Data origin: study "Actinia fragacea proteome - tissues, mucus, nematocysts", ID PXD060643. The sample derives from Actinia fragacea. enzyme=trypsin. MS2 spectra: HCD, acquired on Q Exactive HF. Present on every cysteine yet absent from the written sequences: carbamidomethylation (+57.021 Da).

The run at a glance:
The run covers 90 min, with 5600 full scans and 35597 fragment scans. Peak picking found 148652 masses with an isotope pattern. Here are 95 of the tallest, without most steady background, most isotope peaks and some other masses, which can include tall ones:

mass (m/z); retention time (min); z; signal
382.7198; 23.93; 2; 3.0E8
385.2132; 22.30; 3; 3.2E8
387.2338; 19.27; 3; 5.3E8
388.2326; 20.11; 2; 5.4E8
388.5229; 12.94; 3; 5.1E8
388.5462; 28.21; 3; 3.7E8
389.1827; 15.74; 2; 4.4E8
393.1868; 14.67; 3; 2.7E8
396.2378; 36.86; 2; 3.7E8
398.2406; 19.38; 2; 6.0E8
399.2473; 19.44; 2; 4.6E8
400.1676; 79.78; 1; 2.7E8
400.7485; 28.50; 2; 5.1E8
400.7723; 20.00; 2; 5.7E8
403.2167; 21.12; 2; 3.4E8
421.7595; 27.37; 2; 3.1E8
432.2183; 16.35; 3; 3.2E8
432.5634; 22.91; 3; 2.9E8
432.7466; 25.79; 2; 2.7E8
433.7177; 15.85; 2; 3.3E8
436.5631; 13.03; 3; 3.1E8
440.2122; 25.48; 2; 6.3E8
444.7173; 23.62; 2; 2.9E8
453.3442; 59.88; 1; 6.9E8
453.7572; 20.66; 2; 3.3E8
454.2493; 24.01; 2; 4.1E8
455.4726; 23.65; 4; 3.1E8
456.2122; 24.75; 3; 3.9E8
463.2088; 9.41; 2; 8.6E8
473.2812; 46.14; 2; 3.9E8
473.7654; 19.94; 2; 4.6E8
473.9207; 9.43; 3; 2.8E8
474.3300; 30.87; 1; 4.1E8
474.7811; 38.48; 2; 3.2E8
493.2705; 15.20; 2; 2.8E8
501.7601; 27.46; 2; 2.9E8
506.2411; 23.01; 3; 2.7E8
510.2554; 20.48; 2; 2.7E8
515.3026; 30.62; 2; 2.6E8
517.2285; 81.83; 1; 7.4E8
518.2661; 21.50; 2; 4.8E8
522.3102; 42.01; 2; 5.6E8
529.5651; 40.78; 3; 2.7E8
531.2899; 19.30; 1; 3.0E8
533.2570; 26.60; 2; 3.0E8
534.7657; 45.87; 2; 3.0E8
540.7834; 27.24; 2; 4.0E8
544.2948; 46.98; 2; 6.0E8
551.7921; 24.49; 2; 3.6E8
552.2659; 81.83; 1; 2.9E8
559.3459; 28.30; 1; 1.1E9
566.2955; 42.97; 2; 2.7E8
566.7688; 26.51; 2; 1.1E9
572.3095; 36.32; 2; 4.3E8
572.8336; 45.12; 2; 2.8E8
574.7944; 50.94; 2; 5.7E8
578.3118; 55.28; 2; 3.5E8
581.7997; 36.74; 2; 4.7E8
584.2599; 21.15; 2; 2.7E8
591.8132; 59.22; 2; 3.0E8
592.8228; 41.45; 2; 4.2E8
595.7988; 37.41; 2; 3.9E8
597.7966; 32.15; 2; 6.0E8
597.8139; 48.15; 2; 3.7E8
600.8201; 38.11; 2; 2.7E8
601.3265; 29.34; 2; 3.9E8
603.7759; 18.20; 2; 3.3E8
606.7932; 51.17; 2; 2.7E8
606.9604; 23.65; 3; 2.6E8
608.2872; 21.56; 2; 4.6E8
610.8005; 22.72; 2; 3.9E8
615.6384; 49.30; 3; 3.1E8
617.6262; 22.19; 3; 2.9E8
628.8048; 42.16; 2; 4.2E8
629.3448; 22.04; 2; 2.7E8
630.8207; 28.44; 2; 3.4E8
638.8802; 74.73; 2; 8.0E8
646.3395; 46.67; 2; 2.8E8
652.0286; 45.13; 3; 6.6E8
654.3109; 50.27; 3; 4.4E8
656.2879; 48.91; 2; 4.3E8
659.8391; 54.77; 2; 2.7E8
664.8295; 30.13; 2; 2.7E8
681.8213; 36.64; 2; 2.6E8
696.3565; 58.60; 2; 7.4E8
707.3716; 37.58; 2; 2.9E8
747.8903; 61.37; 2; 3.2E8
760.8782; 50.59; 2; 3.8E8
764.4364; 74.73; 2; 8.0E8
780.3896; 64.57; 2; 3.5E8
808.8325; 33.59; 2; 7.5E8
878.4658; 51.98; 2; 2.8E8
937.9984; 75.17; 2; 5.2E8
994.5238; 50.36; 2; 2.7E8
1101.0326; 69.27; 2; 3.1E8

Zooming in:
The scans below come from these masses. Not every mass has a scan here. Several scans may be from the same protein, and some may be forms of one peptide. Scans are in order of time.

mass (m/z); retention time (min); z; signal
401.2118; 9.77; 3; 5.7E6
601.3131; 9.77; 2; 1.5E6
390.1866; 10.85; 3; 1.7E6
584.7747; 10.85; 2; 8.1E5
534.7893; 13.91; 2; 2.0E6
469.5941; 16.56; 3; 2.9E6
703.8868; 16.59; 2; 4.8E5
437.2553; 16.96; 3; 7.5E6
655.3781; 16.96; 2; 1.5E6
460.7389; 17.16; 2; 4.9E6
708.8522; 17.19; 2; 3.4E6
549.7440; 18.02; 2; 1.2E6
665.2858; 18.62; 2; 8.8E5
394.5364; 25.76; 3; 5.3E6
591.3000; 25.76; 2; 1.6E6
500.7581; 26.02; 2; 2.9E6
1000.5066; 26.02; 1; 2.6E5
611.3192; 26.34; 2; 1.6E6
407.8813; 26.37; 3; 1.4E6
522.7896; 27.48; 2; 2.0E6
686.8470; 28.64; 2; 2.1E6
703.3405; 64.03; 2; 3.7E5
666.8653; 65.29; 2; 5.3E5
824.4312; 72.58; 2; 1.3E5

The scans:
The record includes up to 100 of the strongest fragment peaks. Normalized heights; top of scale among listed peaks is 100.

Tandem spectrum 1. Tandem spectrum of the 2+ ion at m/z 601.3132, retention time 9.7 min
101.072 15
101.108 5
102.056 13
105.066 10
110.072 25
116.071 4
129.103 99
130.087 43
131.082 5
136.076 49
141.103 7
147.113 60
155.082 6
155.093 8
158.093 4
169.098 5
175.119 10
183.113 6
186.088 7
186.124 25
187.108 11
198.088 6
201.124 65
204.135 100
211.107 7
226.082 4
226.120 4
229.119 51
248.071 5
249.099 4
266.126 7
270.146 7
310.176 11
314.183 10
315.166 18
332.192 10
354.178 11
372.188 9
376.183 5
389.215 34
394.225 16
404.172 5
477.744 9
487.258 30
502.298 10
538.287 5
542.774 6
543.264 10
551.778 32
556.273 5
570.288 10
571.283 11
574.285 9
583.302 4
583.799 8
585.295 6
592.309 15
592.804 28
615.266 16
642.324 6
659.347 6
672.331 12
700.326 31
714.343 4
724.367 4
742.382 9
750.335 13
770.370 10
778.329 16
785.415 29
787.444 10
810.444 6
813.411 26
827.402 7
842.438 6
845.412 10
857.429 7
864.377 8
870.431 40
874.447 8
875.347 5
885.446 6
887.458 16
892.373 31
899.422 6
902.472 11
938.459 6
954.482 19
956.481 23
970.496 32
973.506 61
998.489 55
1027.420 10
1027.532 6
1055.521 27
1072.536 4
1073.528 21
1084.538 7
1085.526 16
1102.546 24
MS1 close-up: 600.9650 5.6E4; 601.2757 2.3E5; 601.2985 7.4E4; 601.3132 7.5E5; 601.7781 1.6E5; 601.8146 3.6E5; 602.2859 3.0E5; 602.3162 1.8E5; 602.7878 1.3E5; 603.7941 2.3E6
Peak labels: 147.113 = y1, 204.135 = y2, 332.192 = y3, 389.215 = y4, 502.298 = y5, 787.444 = y7, 394.225 = y7^2+, 902.472 = y8, 973.506 = y9, 487.258 = y9^2+, 1102.546 = y10, 551.778 = y10^2+, 229.119 = b2, 571.283 = b5, 700.326 = b6, 813.411 = b7, 870.431 = b8, 998.489 = b9, 1055.521 = b10, 129.103 = y1-H2O, 130.087 = y1-NH3, 186.124 = y2-H2O, 187.108 = y2-NH3, 314.183 = y3-H2O, 315.166 = y3-NH3, 372.188 = y4-NH3, 885.446 = y8-NH3, 956.481 = y9-NH3, 1084.538 = y10-H2O, 1085.526 = y10-NH3, 542.774 = y10-H2O^2+, 543.264 = y10-NH3^2+, 211.107 = b2-H2O, 201.124 = a2, 672.331 = a6, 785.415 = a7, 842.438 = a8, 970.496 = a9, 592.309 = parent-H2O^2+, 592.804 = parent-NH3^2+, 158.093 = internal-GQ-CO, 186.088 = internal-GQ, 101.072 = Imm-Q, 101.108 = Imm-K, 102.056 = Imm-E
Possible identities:
  VEADREIGQGK [99%]

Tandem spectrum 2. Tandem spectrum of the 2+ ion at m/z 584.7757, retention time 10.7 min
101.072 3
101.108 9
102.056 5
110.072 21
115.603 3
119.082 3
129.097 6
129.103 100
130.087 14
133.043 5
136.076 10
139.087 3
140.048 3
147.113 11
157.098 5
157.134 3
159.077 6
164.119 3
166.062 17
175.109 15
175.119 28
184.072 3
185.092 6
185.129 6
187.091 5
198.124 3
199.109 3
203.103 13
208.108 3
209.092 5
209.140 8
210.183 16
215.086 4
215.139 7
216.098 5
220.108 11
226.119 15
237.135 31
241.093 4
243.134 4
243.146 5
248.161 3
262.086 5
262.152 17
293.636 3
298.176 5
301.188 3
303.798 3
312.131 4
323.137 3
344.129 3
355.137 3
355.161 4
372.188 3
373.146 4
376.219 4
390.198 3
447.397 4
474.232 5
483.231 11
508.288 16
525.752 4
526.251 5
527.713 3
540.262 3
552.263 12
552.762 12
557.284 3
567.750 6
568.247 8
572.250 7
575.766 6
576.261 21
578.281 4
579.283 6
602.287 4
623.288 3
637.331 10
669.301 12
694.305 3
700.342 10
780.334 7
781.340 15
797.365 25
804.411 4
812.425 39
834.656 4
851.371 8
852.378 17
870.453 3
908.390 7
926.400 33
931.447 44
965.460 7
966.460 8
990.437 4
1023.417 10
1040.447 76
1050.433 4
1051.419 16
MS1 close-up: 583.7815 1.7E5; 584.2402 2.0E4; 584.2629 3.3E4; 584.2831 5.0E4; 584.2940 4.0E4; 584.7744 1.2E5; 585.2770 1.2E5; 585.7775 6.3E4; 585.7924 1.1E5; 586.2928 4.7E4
Peak labels: 175.119 = y1, 508.288 = y4, 637.331 = y5, 797.365 = y6, 926.400 = y7, 1040.447 = y8, 243.146 = b2, 372.188 = b3, 780.334 = y6-NH3, 908.390 = y7-H2O, 1023.417 = y8-NH3, 226.119 = b2-NH3, 355.161 = b3-NH3, 101.108 = a1, 575.766 = parent-H2O^2+, 576.261 = parent-NH3^2+, 102.056 = Imm-E, 133.043 = Imm-C(cam), 136.076 = Imm-Y
Possible identities:
  KNECEGYIR [99%]

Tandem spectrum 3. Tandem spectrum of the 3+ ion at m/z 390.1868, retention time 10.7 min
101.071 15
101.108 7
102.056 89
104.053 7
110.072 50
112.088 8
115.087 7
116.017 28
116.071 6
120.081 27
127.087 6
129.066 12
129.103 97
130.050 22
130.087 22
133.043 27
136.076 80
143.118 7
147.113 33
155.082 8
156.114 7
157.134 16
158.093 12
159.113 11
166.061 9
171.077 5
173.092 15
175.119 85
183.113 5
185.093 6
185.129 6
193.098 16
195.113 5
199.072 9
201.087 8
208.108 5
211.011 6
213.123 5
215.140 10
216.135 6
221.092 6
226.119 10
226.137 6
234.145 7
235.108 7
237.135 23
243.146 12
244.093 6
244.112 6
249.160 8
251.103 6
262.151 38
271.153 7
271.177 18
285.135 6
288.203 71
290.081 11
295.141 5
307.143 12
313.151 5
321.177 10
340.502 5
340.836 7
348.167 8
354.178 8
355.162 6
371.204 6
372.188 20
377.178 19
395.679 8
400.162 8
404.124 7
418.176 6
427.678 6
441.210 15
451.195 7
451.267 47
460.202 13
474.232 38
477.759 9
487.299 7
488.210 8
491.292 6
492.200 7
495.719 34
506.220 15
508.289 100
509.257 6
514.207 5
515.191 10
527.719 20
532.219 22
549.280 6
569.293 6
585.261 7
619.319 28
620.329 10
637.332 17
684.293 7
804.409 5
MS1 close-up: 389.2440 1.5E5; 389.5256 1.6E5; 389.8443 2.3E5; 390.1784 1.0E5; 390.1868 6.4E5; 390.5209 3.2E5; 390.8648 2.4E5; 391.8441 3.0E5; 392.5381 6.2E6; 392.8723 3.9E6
Same neutral mass as scan 2, in a different charge state and at about the same time. The peaks in common include that scan's b2, b3, y1, y4 and y5.
Peak labels: 175.119 = y1, 288.203 = y2, 451.267 = y3, 226.137 = y3^2+, 508.289 = y4, 637.332 = y5, 243.146 = b2, 372.188 = b3, 532.219 = b4, 158.093 = y1-NH3, 271.177 = y2-NH3, 619.319 = y5-H2O, 226.119 = b2-NH3, 354.178 = b3-H2O, 355.162 = b3-NH3, 514.207 = b4-H2O, 515.191 = b4-NH3, 101.108 = a1, 404.124 = internal-NEC, 102.056 = Imm-E, 112.088 = Imm-R-NH3, 133.043 = Imm-C(cam), 136.076 = Imm-Y
Possible identities:
  KNECEGYIR [99%]

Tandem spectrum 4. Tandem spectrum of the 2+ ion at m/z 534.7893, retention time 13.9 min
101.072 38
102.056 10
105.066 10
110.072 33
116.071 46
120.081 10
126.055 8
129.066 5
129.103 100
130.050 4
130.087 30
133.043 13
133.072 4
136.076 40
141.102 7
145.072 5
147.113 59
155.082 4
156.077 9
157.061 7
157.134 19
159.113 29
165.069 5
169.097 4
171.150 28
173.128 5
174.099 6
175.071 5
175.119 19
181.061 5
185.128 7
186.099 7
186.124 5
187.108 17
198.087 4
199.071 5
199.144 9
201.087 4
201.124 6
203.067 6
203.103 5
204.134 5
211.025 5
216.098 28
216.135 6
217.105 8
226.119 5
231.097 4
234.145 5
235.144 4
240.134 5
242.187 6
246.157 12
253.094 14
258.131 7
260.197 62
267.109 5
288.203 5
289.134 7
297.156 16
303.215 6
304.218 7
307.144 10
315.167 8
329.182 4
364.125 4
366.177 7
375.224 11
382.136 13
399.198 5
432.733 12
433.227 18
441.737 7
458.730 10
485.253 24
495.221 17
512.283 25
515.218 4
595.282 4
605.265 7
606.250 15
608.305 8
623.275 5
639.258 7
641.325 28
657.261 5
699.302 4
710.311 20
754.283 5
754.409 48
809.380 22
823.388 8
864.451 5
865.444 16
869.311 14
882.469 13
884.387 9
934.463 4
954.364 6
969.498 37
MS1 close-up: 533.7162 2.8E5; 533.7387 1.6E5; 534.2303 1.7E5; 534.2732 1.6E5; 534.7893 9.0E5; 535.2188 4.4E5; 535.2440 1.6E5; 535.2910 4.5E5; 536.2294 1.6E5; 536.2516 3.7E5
Peak labels: none made
Possible identities: none found

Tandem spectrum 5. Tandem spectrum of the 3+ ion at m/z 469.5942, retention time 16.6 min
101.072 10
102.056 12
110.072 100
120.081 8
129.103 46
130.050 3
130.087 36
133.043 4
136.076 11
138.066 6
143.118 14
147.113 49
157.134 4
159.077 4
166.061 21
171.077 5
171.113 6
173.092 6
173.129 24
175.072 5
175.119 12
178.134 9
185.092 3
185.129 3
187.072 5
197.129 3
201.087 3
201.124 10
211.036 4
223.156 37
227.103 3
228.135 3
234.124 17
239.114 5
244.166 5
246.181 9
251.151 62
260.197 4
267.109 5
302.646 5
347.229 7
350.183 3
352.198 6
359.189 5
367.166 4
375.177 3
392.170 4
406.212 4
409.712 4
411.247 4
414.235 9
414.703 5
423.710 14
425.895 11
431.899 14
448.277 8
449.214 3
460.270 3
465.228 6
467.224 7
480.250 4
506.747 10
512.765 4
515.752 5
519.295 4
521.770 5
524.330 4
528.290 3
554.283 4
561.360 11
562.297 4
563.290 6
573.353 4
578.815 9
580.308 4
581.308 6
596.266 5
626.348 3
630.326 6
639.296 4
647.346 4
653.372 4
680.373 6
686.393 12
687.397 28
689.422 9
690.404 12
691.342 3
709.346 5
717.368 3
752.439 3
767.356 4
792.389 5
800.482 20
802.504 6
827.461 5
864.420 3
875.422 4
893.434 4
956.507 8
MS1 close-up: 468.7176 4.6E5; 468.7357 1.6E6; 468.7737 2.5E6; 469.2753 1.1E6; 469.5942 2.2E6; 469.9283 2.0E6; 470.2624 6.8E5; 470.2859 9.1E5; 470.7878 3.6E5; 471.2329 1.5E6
Peak labels: 147.113 = y1, 246.181 = y2, 347.229 = y3, 448.277 = y4, 561.360 = y5, 690.404 = y6, 827.461 = y7, 414.235 = y7^2+, 956.507 = y8, 528.290 = y9^2+, 578.815 = y10^2+, 647.346 = y11^2+, 431.899 = y11^3+, 251.151 = b2, 352.198 = b3, 580.308 = b5, 717.368 = b6, 359.189 = b6^2+, 423.710 = b7^2+, 480.250 = b8^2+, 129.103 = y1-H2O, 130.087 = y1-NH3, 562.297 = b5-H2O, 350.183 = b6-H2O^2+, 414.703 = b7-H2O^2+, 521.770 = b9-H2O^2+, 223.156 = a2, 173.129 = internal-TV-CO, 201.124 = internal-TV, 239.114 = internal-HT, 267.109 = internal-EH, 467.224 = internal-HTVE, 102.056 = Imm-E, 110.072 = Imm-H
Possible identities:
  LHTVEHELTTVK [99%]

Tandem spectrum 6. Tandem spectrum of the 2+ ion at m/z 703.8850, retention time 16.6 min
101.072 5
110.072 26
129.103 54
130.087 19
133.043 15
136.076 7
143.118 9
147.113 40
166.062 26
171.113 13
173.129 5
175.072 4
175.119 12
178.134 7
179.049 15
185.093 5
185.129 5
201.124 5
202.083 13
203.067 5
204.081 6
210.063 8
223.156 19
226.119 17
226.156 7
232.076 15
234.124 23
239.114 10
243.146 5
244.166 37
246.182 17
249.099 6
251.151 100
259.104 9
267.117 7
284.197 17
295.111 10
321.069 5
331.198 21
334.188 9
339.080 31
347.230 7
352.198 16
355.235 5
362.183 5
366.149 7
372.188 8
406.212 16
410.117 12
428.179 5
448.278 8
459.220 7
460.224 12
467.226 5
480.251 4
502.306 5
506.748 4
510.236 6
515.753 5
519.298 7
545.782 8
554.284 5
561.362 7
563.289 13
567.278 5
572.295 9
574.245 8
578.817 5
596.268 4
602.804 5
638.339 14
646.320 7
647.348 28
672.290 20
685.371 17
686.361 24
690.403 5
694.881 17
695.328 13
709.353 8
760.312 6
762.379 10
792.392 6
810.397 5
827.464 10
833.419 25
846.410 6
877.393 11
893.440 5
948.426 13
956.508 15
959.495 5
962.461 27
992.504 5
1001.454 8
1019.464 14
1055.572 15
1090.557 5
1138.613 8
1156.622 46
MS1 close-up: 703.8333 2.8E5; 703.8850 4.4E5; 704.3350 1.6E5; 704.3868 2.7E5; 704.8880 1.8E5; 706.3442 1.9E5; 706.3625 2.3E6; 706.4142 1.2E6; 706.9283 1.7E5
Same neutral mass as scan 5, in a different charge state and at about the same time. The peaks in common include that scan's y3, y4, y5, y6, y7, y8, y10^2+ and y11^2+.
Peak labels: 147.113 = y1, 246.182 = y2, 347.230 = y3, 448.278 = y4, 561.362 = y5, 690.403 = y6, 827.464 = y7, 956.508 = y8, 1055.572 = y9, 1156.622 = y10, 578.817 = y10^2+, 647.348 = y11^2+, 251.151 = b2, 352.198 = b3, 846.410 = b7, 959.495 = b8, 480.251 = b8^2+, 129.103 = y1-H2O, 130.087 = y1-NH3, 1138.613 = y10-H2O, 638.339 = y11-H2O^2+, 334.188 = b3-H2O, 572.295 = b10-H2O^2+, 223.156 = a2, 694.881 = parent-H2O^2+, 467.226 = internal-HTVE, 110.072 = Imm-H
Possible identities:
  LHTVEHELTTVK [99%]

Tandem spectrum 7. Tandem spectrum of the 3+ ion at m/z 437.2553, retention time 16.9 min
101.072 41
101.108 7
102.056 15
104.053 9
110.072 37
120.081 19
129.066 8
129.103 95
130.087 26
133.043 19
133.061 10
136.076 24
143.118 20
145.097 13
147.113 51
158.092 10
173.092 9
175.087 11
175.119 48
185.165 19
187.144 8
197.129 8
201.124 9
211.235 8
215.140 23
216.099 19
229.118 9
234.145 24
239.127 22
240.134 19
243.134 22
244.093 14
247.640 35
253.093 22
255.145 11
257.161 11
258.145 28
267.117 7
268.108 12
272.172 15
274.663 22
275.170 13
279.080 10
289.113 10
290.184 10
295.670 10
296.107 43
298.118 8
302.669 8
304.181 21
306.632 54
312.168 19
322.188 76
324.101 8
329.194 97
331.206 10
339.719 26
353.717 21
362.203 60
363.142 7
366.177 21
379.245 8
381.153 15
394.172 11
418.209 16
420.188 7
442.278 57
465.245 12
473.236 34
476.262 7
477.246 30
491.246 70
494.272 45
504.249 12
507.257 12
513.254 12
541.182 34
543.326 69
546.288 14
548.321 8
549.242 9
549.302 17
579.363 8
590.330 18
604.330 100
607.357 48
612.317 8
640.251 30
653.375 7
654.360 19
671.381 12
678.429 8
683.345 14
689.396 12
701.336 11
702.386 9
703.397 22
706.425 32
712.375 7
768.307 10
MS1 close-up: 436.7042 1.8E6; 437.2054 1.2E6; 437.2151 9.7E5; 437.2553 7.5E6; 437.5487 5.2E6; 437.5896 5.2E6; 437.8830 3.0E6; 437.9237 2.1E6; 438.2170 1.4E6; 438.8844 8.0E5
Peak labels: 147.113 = y1, 275.170 = y2, 362.203 = y3, 491.246 = y4, 604.330 = y5, 302.669 = y5^2+, 703.397 = y6, 379.245 = b3, 494.272 = b4, 247.640 = b4^2+, 607.357 = b5, 304.181 = b5^2+, 706.425 = b6, 353.717 = b6^2+, 129.103 = y1-H2O, 130.087 = y1-NH3, 257.161 = y2-H2O, 258.145 = y2-NH3, 173.092 = y3-NH3^2+, 473.236 = y4-H2O, 476.262 = b4-H2O, 477.246 = b4-NH3, 239.127 = b4-NH3^2+, 590.330 = b5-NH3, 295.670 = b5-NH3^2+, 689.396 = b6-NH3, 101.108 = a1, 579.363 = a5, 678.429 = a6, 366.177 = internal-LHD, 465.245 = internal-HDLV, 101.072 = Imm-Q, 102.056 = Imm-E, 110.072 = Imm-H
Possible identities:
  KLHDLVIESQK [99%]

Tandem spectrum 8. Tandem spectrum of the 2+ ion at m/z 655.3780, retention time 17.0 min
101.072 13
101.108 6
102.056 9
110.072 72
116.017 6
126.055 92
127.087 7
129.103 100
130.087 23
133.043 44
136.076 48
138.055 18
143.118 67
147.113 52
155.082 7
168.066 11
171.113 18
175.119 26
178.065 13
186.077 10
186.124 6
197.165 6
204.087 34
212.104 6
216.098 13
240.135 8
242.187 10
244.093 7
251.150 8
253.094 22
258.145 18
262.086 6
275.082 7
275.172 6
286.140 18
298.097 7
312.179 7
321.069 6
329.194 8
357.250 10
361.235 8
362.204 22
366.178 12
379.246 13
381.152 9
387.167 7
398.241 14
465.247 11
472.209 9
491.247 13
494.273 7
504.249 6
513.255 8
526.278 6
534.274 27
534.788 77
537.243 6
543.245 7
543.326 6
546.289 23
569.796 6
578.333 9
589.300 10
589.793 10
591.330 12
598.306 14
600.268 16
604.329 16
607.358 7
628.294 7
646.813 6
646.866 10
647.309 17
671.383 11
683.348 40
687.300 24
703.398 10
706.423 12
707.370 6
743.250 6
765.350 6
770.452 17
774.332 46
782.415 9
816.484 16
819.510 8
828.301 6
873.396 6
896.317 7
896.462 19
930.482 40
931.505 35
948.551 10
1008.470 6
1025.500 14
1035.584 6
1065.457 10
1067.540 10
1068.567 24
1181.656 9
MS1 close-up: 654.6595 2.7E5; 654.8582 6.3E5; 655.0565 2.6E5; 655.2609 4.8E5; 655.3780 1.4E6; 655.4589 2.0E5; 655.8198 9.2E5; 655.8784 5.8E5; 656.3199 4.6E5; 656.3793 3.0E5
Same neutral mass as scan 7, in a different charge state and at about the same time. The peaks in common include scan 7's b5, b6, y1, y2, y3, y4, y5 and y6.
Peak labels: 147.113 = y1, 275.172 = y2, 362.204 = y3, 491.247 = y4, 604.329 = y5, 703.398 = y6, 816.484 = y7, 931.505 = y8, 1068.567 = y9, 534.788 = y9^2+, 1181.656 = y10, 591.330 = y10^2+, 242.187 = b2, 379.246 = b3, 494.273 = b4, 607.358 = b5, 706.423 = b6, 819.510 = b7, 948.551 = b8, 1035.584 = b9, 129.103 = y1-H2O, 130.087 = y1-NH3, 258.145 = y2-NH3, 526.278 = y9-NH3^2+, 361.235 = b3-H2O, 101.108 = a1, 646.866 = parent-NH3^2+, 366.178 = internal-LHD, 465.247 = internal-HDLV, 101.072 = Imm-Q, 102.056 = Imm-E, 110.072 = Imm-H
Possible identities:
  KLHDLVIESQK [99%]

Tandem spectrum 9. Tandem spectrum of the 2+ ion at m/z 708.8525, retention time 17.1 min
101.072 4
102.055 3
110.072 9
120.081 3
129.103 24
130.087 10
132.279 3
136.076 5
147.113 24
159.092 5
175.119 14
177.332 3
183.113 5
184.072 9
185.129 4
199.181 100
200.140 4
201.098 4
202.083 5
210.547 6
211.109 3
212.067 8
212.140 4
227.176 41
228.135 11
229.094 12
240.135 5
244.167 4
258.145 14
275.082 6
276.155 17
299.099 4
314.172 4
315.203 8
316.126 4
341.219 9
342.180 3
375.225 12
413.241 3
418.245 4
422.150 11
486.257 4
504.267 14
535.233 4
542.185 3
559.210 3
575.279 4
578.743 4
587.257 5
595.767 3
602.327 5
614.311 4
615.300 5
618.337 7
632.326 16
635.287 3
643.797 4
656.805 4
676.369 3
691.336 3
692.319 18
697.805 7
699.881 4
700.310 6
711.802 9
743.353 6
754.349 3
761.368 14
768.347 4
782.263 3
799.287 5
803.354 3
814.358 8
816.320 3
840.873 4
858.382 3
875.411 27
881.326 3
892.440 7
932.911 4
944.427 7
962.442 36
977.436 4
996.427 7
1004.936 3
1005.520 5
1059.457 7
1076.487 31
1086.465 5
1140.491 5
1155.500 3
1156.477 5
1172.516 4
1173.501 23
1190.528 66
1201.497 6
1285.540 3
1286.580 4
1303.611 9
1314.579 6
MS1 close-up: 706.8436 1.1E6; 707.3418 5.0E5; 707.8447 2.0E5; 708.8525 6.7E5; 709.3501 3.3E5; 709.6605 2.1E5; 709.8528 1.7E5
Peak labels: 147.113 = y1, 276.155 = y2, 375.225 = y3, 504.267 = y4, 632.326 = y5, 761.368 = y6, 875.411 = y7, 962.442 = y8, 1076.487 = y9, 1190.528 = y10, 595.767 = y10^2+, 1303.611 = y11, 227.176 = b2, 341.219 = b3, 129.103 = y1-H2O, 130.087 = y1-NH3, 258.145 = y2-H2O, 486.257 = y4-H2O, 614.311 = y5-H2O, 615.300 = y5-NH3, 743.353 = y6-H2O, 858.382 = y7-NH3, 944.427 = y8-H2O, 1059.457 = y9-NH3, 1172.516 = y10-H2O, 1173.501 = y10-NH3, 587.257 = y10-NH3^2+, 1286.580 = y11-NH3, 643.797 = y11-NH3^2+, 768.347 = b7-NH3, 199.181 = a2, 184.072 = internal-NS-H2O, 200.140 = internal-LN-CO, 201.098 = internal-NN-CO, 202.083 = internal-NS, 228.135 = internal-LN, 229.094 = internal-NN, 316.126 = internal-NNS, 342.180 = internal-LNN, 101.072 = Imm-Q, 102.055 = Imm-E
Possible identities:
  ILNNSNEQEVEK [99%]

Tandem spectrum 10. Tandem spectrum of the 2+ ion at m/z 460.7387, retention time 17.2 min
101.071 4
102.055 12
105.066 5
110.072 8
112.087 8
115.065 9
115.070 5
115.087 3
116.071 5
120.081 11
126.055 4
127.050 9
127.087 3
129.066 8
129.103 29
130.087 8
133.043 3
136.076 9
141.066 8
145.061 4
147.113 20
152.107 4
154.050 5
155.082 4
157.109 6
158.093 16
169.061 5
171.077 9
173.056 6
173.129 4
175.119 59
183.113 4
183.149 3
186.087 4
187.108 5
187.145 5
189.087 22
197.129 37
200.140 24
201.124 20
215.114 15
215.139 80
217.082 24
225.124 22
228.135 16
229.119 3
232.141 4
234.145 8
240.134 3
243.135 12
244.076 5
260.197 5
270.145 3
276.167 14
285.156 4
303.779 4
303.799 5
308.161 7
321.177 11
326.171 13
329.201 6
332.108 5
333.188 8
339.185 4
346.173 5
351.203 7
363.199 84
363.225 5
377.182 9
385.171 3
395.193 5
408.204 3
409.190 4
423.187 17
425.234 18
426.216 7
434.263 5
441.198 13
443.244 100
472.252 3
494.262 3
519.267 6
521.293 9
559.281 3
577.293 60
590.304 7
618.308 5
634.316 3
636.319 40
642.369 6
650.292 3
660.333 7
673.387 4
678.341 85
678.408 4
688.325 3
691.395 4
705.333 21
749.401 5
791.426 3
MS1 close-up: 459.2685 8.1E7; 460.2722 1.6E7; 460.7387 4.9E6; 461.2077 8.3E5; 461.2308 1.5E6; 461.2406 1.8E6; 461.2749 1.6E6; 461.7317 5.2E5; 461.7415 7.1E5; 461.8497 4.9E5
Peak labels: 175.119 = y1, 276.167 = y2, 363.199 = y3, 577.293 = y5, 678.341 = y6, 791.426 = y7, 243.135 = b2, 157.109 = y1-H2O, 158.093 = y1-NH3, 346.173 = y3-NH3, 559.281 = y5-H2O, 660.333 = y6-H2O, 225.124 = b2-H2O, 326.171 = b3-H2O, 441.198 = b4-H2O, 102.055 = a1, 215.139 = a2, 112.087 = Imm-R-NH3
Possible identities:
  ELTDVSTR [90%]

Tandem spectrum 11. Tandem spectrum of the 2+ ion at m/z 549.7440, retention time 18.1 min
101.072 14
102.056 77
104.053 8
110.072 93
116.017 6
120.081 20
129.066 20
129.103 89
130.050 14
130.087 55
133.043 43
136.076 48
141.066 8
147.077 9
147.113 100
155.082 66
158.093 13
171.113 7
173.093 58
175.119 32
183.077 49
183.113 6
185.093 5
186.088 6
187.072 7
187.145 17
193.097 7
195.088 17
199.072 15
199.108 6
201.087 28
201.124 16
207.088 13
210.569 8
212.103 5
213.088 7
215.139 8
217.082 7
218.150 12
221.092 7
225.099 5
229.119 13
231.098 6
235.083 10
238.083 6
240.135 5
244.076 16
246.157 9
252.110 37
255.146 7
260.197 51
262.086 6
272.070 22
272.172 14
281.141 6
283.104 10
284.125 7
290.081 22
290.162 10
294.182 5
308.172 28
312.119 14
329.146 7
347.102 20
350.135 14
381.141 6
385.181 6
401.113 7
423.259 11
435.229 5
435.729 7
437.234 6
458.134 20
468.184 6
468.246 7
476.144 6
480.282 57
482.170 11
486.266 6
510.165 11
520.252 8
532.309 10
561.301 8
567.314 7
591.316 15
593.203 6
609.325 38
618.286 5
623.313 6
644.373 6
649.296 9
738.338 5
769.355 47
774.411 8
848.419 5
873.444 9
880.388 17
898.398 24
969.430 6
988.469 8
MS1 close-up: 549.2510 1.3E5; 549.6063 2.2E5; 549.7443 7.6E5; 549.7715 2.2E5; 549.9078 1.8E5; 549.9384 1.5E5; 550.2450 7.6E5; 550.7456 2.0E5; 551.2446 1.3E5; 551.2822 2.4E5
Peak labels: 147.113 = y1, 260.197 = y2, 423.259 = y3, 480.282 = y4, 609.325 = y5, 769.355 = y6, 385.181 = y6^2+, 898.398 = y7, 969.430 = y8, 201.087 = b2, 129.103 = y1-H2O, 130.087 = y1-NH3, 591.316 = y5-H2O, 880.388 = y7-H2O, 183.077 = b2-H2O, 312.119 = b3-H2O, 102.056 = a1, 173.093 = a2, 347.102 = internal-CEG, 350.135 = internal-EGY, 476.144 = internal-ECEG, 510.165 = internal-CEGY, 133.043 = Imm-C(cam), 136.076 = Imm-Y
Possible identities:
  EAECEGYIK [99%]

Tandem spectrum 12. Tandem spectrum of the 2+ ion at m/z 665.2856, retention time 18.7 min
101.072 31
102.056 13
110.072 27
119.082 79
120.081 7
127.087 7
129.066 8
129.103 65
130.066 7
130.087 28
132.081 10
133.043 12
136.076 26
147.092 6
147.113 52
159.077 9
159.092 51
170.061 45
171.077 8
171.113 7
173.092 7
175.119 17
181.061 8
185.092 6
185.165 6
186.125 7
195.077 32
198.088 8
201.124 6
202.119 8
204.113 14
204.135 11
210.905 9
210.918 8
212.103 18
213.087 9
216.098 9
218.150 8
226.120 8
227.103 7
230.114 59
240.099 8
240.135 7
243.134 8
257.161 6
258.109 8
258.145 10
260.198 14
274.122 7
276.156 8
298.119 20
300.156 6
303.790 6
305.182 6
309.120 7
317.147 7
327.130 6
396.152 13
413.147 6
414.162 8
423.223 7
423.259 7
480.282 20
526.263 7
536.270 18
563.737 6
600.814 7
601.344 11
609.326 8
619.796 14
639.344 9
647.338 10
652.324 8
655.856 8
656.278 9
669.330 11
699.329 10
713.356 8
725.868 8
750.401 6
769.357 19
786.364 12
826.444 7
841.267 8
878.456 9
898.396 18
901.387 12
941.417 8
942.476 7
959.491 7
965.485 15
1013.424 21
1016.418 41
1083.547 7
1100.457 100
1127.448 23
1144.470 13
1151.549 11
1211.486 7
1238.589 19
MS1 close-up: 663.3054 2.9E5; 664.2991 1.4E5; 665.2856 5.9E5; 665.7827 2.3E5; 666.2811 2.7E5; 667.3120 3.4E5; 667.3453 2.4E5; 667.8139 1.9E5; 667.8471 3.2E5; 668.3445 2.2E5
Peak labels: 147.113 = y1, 260.198 = y2, 423.259 = y3, 480.282 = y4, 609.326 = y5, 769.357 = y6, 898.396 = y7, 1013.424 = y8, 1100.457 = y9, 230.114 = b2, 317.147 = b3, 129.103 = y1-H2O, 130.087 = y1-NH3, 1211.486 = y10-NH3, 212.103 = b2-H2O, 213.087 = b2-NH3, 414.162 = b4-H2O, 202.119 = a2, 656.278 = parent-H2O^2+, 101.072 = Imm-Q, 102.056 = Imm-E, 133.043 = Imm-C(cam), 136.076 = Imm-Y
Possible identities:
  TQSDECEGYIK [99%]

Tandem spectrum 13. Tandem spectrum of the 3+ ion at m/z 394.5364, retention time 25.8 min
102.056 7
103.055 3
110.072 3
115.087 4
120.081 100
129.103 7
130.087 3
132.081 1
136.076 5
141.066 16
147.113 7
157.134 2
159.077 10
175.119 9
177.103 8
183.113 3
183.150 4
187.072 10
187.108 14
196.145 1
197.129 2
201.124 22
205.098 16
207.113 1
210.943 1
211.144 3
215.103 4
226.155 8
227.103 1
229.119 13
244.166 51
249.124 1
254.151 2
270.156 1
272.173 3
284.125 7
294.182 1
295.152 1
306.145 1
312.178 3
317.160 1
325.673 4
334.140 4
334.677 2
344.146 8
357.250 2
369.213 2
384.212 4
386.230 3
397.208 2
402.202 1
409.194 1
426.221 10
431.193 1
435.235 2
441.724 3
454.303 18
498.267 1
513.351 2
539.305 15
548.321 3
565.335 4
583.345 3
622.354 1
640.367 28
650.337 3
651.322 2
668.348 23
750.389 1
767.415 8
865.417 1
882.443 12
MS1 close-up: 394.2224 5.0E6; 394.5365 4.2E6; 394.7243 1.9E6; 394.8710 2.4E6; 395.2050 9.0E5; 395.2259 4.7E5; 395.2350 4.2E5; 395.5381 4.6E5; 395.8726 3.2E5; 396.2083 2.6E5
Peak labels: 175.119 = y1, 312.178 = y2, 426.221 = y3, 539.305 = y4, 270.156 = y4^2+, 668.348 = y5, 334.677 = y5^2+, 767.415 = y6, 384.212 = y6^2+, 882.443 = y7, 441.724 = y7^2+, 498.267 = y8^2+, 187.072 = b2, 295.152 = y2-NH3, 409.194 = y3-NH3, 650.337 = y5-H2O, 651.322 = y5-NH3, 325.673 = y5-H2O^2+, 750.389 = y6-NH3, 865.417 = y7-NH3, 159.077 = a2, 344.146 = internal-DLD, 102.056 = Imm-E, 110.072 = Imm-H
Possible identities:
  ADLDVELNHR [99%]

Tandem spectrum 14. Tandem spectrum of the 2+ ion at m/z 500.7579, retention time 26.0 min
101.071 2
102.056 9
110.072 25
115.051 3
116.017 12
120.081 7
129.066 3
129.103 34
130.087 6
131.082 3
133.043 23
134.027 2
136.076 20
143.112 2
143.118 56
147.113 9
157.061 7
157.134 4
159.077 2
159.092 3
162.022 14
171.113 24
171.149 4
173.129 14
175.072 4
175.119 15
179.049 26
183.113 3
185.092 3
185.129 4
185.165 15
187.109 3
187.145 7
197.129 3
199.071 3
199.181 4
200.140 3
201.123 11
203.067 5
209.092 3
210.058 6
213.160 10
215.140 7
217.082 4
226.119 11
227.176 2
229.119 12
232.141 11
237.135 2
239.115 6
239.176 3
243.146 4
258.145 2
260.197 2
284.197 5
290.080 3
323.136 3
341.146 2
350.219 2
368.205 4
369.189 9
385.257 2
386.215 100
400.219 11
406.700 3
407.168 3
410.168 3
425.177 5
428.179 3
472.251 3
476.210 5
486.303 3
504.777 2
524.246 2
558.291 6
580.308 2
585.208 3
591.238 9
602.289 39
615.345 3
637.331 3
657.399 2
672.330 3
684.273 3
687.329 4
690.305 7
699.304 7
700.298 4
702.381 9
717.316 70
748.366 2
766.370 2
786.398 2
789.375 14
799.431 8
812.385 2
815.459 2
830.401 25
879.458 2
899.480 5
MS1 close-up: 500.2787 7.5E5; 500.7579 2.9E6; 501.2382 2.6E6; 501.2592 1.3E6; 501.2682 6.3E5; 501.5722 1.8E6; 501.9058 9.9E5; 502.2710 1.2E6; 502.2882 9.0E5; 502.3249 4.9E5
Peak labels: 175.119 = y1, 386.215 = y3, 602.289 = y5, 717.316 = y6, 830.401 = y7, 472.251 = y8^2+, 171.113 = b2, 284.197 = b3, 368.205 = y3-H2O, 369.189 = y3-NH3, 699.304 = y6-H2O, 812.385 = y7-H2O, 406.700 = y7-H2O^2+, 143.118 = a2, 199.071 = internal-DT-H2O, 199.181 = internal-LI-CO, 201.123 = internal-ID-CO, 217.082 = internal-DT, 227.176 = internal-LI, 229.119 = internal-ID, 428.179 = internal-TDPN
Possible identities:
  GLIDTDPNR [99%]

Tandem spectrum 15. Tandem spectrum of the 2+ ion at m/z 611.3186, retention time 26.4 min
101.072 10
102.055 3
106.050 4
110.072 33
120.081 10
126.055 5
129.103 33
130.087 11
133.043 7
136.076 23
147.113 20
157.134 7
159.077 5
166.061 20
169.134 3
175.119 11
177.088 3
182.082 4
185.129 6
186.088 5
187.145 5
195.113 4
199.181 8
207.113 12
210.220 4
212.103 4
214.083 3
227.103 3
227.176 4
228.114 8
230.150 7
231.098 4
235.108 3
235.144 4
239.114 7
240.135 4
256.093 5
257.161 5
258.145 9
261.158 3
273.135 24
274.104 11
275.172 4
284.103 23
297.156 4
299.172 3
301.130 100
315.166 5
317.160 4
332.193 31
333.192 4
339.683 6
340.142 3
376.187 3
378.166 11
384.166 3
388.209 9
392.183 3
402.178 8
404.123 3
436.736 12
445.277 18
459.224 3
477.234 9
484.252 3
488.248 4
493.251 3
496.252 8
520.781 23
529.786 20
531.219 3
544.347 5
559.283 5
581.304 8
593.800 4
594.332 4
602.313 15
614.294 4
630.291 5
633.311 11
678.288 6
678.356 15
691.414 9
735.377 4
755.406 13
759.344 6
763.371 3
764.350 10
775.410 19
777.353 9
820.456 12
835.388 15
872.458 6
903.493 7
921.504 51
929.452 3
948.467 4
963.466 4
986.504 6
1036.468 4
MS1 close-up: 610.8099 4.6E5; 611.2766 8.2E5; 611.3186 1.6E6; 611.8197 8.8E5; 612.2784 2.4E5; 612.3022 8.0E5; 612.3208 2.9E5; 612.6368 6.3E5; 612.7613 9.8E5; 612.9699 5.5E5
Peak labels: 147.113 = y1, 275.172 = y2, 332.193 = y3, 445.277 = y4, 544.347 = y5, 691.414 = y6, 820.456 = y7, 921.504 = y8, 529.786 = y9^2+, 301.130 = b2, 402.178 = b3, 531.219 = b4, 678.288 = b5, 777.353 = b6, 129.103 = y1-H2O, 130.087 = y1-NH3, 257.161 = y2-H2O, 258.145 = y2-NH3, 315.166 = y3-NH3, 903.493 = y8-H2O, 520.781 = y9-H2O^2+, 384.166 = b3-H2O, 759.344 = b6-H2O, 929.452 = b8-H2O, 273.135 = a2, 602.313 = parent-H2O^2+, 186.088 = internal-GQ, 231.098 = internal-TE, 239.114 = internal-HT, 299.172 = internal-IGQ, 376.187 = internal-EFV, 378.166 = internal-TEF, 477.234 = internal-TEFV, 101.072 = Imm-Q, 102.055 = Imm-E, 110.072 = Imm-H, 120.081 = Imm-F, 136.076 = Imm-Y
Possible identities:
  YHTEFVIGQK [99%]

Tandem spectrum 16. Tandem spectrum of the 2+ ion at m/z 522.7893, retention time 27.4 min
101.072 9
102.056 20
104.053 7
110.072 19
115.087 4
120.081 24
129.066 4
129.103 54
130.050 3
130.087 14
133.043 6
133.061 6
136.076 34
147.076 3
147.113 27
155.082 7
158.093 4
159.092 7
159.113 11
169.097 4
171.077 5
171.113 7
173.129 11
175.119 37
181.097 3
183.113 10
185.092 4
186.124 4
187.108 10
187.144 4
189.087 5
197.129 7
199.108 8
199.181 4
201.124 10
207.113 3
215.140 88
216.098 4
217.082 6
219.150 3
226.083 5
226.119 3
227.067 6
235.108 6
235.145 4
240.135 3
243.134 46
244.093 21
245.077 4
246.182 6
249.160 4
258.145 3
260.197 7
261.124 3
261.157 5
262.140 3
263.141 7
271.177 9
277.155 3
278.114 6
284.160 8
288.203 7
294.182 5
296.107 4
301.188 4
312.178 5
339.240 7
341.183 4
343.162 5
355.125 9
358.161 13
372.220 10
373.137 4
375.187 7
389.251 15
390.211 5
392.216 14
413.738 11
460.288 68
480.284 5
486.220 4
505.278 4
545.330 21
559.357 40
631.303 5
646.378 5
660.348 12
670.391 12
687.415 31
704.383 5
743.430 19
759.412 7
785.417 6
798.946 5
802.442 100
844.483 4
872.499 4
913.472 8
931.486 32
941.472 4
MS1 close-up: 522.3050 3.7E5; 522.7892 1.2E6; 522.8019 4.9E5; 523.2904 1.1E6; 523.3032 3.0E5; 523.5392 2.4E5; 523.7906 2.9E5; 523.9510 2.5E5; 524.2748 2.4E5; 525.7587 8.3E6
Peak labels: 175.119 = y1, 288.203 = y2, 389.251 = y3, 460.288 = y4, 559.357 = y5, 687.415 = y6, 802.442 = y7, 931.486 = y8, 243.134 = b2, 358.161 = b3, 486.220 = b4, 158.093 = y1-NH3, 271.177 = y2-NH3, 670.391 = y6-NH3, 785.417 = y7-NH3, 913.472 = y8-H2O, 215.140 = a2, 171.113 = internal-VA, 216.098 = internal-DQ-CO, 217.082 = internal-ED-CO, 227.067 = internal-ED-H2O, 244.093 = internal-DQ, 245.077 = internal-ED, 343.162 = internal-DQV, 355.125 = internal-EDQ-H2O, 373.137 = internal-EDQ, 101.072 = Imm-Q, 102.056 = Imm-E
Possible identities:
  LEDQVATLR [99%]

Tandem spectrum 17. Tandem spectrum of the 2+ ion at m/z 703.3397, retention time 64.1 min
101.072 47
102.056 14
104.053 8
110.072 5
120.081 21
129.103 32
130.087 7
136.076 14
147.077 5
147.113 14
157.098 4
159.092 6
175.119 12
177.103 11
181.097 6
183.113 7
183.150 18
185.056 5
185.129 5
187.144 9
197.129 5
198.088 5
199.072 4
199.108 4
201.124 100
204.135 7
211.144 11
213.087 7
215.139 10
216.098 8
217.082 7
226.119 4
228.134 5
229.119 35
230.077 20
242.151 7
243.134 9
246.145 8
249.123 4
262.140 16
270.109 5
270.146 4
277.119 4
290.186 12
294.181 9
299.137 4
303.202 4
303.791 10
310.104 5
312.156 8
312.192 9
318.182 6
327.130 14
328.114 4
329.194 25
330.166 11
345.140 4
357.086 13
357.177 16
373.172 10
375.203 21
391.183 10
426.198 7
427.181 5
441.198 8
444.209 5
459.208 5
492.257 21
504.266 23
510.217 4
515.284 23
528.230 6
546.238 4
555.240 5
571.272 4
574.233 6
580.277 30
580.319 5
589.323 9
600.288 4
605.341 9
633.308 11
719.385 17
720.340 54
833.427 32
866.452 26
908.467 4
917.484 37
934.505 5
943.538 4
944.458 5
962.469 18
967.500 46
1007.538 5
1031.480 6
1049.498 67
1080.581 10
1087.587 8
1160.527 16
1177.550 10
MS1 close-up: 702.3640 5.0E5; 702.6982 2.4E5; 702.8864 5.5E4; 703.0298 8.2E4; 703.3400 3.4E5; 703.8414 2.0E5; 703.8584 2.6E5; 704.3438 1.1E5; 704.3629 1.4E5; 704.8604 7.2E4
Peak labels: 147.113 = y1, 262.140 = y2, 391.183 = y3, 504.266 = y4, 633.308 = y5, 720.340 = y6, 833.427 = y7, 962.469 = y8, 1049.498 = y9, 1177.550 = y10, 229.119 = b2, 357.177 = b3, 444.209 = b4, 129.103 = y1-H2O, 130.087 = y1-NH3, 373.172 = y3-H2O, 944.458 = y8-H2O, 1160.527 = y10-NH3, 580.277 = y10-H2O^2+, 426.198 = b4-H2O, 427.181 = b4-NH3, 555.240 = b5-H2O, 201.124 = a2, 312.156 = internal-SEI-H2O, 330.166 = internal-SEI, 345.140 = internal-QSE, 459.208 = internal-EISE, 101.072 = Imm-Q, 102.056 = Imm-E
Possible identities:
  DLQSEISELEDK [99%]
Probably co-isolated: DNPLTFNIYPGR, 2+, precursor 703.86. Ions: 175.119 = y1, 230.077 = b2, 327.130 = b3, 329.194 = y3, 492.257 = y4, 605.341 = y5, 719.385 = y6, 866.452 = y7, 967.500 = y8, 1080.581 = y9

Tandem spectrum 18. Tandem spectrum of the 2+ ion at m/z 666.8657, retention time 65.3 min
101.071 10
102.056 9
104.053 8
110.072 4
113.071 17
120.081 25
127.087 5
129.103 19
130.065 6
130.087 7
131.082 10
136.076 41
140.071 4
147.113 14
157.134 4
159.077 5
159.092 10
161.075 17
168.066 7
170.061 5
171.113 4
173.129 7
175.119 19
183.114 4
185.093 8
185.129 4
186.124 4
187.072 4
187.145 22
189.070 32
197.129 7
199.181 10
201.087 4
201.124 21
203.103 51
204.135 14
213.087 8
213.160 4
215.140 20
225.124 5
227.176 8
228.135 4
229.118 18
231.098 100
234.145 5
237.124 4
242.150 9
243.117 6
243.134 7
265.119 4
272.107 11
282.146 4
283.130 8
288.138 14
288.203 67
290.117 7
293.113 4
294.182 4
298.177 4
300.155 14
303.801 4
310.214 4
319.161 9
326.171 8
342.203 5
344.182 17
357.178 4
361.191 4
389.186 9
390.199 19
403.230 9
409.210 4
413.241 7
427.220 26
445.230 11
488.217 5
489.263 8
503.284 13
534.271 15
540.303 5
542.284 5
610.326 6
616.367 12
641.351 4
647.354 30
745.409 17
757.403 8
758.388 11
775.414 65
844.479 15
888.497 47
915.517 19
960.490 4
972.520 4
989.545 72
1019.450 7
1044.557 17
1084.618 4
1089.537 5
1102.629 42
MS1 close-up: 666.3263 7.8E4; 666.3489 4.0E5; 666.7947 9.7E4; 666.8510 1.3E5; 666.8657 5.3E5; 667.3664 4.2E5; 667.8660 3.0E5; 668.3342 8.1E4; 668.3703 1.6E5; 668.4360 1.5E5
Peak labels: 175.119 = y1, 288.203 = y2, 403.230 = y3, 534.271 = y4, 647.354 = y5, 775.414 = y6, 888.497 = y7, 989.545 = y8, 1102.629 = y9, 231.098 = b2, 344.182 = b3, 445.230 = b4, 757.403 = y6-H2O, 758.388 = y6-NH3, 972.520 = y8-NH3, 1084.618 = y9-H2O, 213.087 = b2-H2O, 326.171 = b3-H2O, 427.220 = b4-H2O, 540.303 = b5-H2O, 203.103 = a2, 187.145 = internal-LT-CO, 197.129 = internal-LT-H2O, 201.124 = internal-DL-CO, 215.140 = internal-LT, 225.124 = internal-EL-H2O, 229.118 = internal-DL, 242.150 = internal-IQ, 243.134 = internal-EL, 488.217 = internal-QIMD, 101.071 = Imm-Q, 102.056 = Imm-E, 104.053 = Imm-M
Possible identities:
  TELTIQIMDLR [99%]

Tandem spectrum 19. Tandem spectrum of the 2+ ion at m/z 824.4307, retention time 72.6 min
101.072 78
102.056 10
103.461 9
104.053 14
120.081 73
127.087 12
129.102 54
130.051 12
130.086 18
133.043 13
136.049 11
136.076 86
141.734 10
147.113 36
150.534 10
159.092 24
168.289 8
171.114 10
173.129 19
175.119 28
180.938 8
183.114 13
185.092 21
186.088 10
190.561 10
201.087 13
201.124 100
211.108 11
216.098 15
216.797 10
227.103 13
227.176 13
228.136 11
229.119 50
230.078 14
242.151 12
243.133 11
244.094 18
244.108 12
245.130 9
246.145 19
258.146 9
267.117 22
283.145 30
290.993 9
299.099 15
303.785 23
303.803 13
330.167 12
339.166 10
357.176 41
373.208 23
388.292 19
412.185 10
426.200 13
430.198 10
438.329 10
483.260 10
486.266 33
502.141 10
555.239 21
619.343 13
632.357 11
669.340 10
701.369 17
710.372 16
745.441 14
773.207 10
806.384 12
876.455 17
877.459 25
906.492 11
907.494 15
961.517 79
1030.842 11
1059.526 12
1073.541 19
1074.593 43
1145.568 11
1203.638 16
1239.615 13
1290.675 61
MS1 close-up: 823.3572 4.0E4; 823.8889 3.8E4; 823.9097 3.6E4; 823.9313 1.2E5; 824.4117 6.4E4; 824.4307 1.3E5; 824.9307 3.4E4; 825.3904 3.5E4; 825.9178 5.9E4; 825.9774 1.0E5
Peak labels: 147.113 = y1, 388.292 = y3, 632.357 = y5, 745.441 = y6, 961.517 = y8, 1074.593 = y9, 1203.638 = y10, 1290.675 = y11, 229.119 = b2, 357.176 = b3, 129.102 = y1-H2O, 130.086 = y1-NH3, 701.369 = y12-NH3^2+, 211.108 = b2-H2O, 339.166 = b3-H2O, 426.200 = b4-H2O, 555.239 = b5-H2O, 201.124 = a2, 330.167 = internal-SEI, 101.072 = Imm-Q, 102.056 = Imm-E
Possible identities:
  DLQSEISELEDKIK via the M+1 peak [99%]

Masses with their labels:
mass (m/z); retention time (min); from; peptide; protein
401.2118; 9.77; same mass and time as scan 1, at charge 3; VEADREIGQGK; Major antigen-like (A0A6P8ILJ0)
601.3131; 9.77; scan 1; VEADREIGQGK; Major antigen-like (A0A6P8ILJ0)
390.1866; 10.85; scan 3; KNECEGYIR; Major antigen-like (A0A6P8ILJ0)
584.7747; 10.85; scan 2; KNECEGYIR; Major antigen-like (A0A6P8ILJ0)
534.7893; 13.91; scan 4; unlabelled; -
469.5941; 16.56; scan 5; LHTVEHELTTVK; Major antigen-like (A0A6P8ILJ0)
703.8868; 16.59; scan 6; LHTVEHELTTVK; Major antigen-like (A0A6P8ILJ0)
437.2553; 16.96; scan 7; KLHDLVIESQK; Major antigen-like (A0A6P8ILJ0)
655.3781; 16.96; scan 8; KLHDLVIESQK; Major antigen-like (A0A6P8ILJ0)
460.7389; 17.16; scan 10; ELTDVSTR; Major antigen-like (A0A6P8ILJ0)
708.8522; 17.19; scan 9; ILNNSNEQEVEK; Major antigen-like (A0A6P8ILJ0)
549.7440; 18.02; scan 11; EAECEGYIK; Major antigen-like (A0A6P8ILJ0)
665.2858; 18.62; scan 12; TQSDECEGYIK; Major antigen-like (A0A6P8ILJ0)
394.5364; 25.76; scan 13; ADLDVELNHR; Major antigen-like (A0A6P8ILJ0)
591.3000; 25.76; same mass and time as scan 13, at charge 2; ADLDVELNHR; Major antigen-like (A0A6P8ILJ0)
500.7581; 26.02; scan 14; GLIDTDPNR; Major antigen-like (A0A6P8ILJ0)
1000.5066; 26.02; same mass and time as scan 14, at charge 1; GLIDTDPNR; Major antigen-like (A0A6P8ILJ0)
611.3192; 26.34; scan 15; YHTEFVIGQK; Major antigen-like (A0A6P8ILJ0)
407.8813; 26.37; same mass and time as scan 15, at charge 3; YHTEFVIGQK; Major antigen-like (A0A6P8ILJ0)
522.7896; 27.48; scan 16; LEDQVATLR; Major antigen-like (A0A6P8ILJ0)
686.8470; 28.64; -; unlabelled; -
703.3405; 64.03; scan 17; DLQSEISELEDK; Major antigen-like (A0A6P8ILJ0)
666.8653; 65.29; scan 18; TELTIQIMDLR; Major antigen-like (A0A6P8ILJ0)
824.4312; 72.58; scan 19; DLQSEISELEDKIK via the M+1 peak; Major antigen-like (A0A6P8ILJ0)

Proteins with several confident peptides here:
- Scans 1, 2, 3, 5, 6, 7, 8, 9, 10, 11, 12, 13, 14, 15, 16, 17, 18 and 19: 15 peptides of Major antigen-like (LOC116302482, A0A6P8ILJ0, Actinia tenebrosa). These scans cover residues 2517-2527, 2591-2599, 2612-2622, 2625-2638, 2848-2859, 2993-3003, 3044-3051, 3091-3099, 3207-3215, 3292-3303, 3330-3339, 3381-3391 and 3405-3423 of its 3603 residues.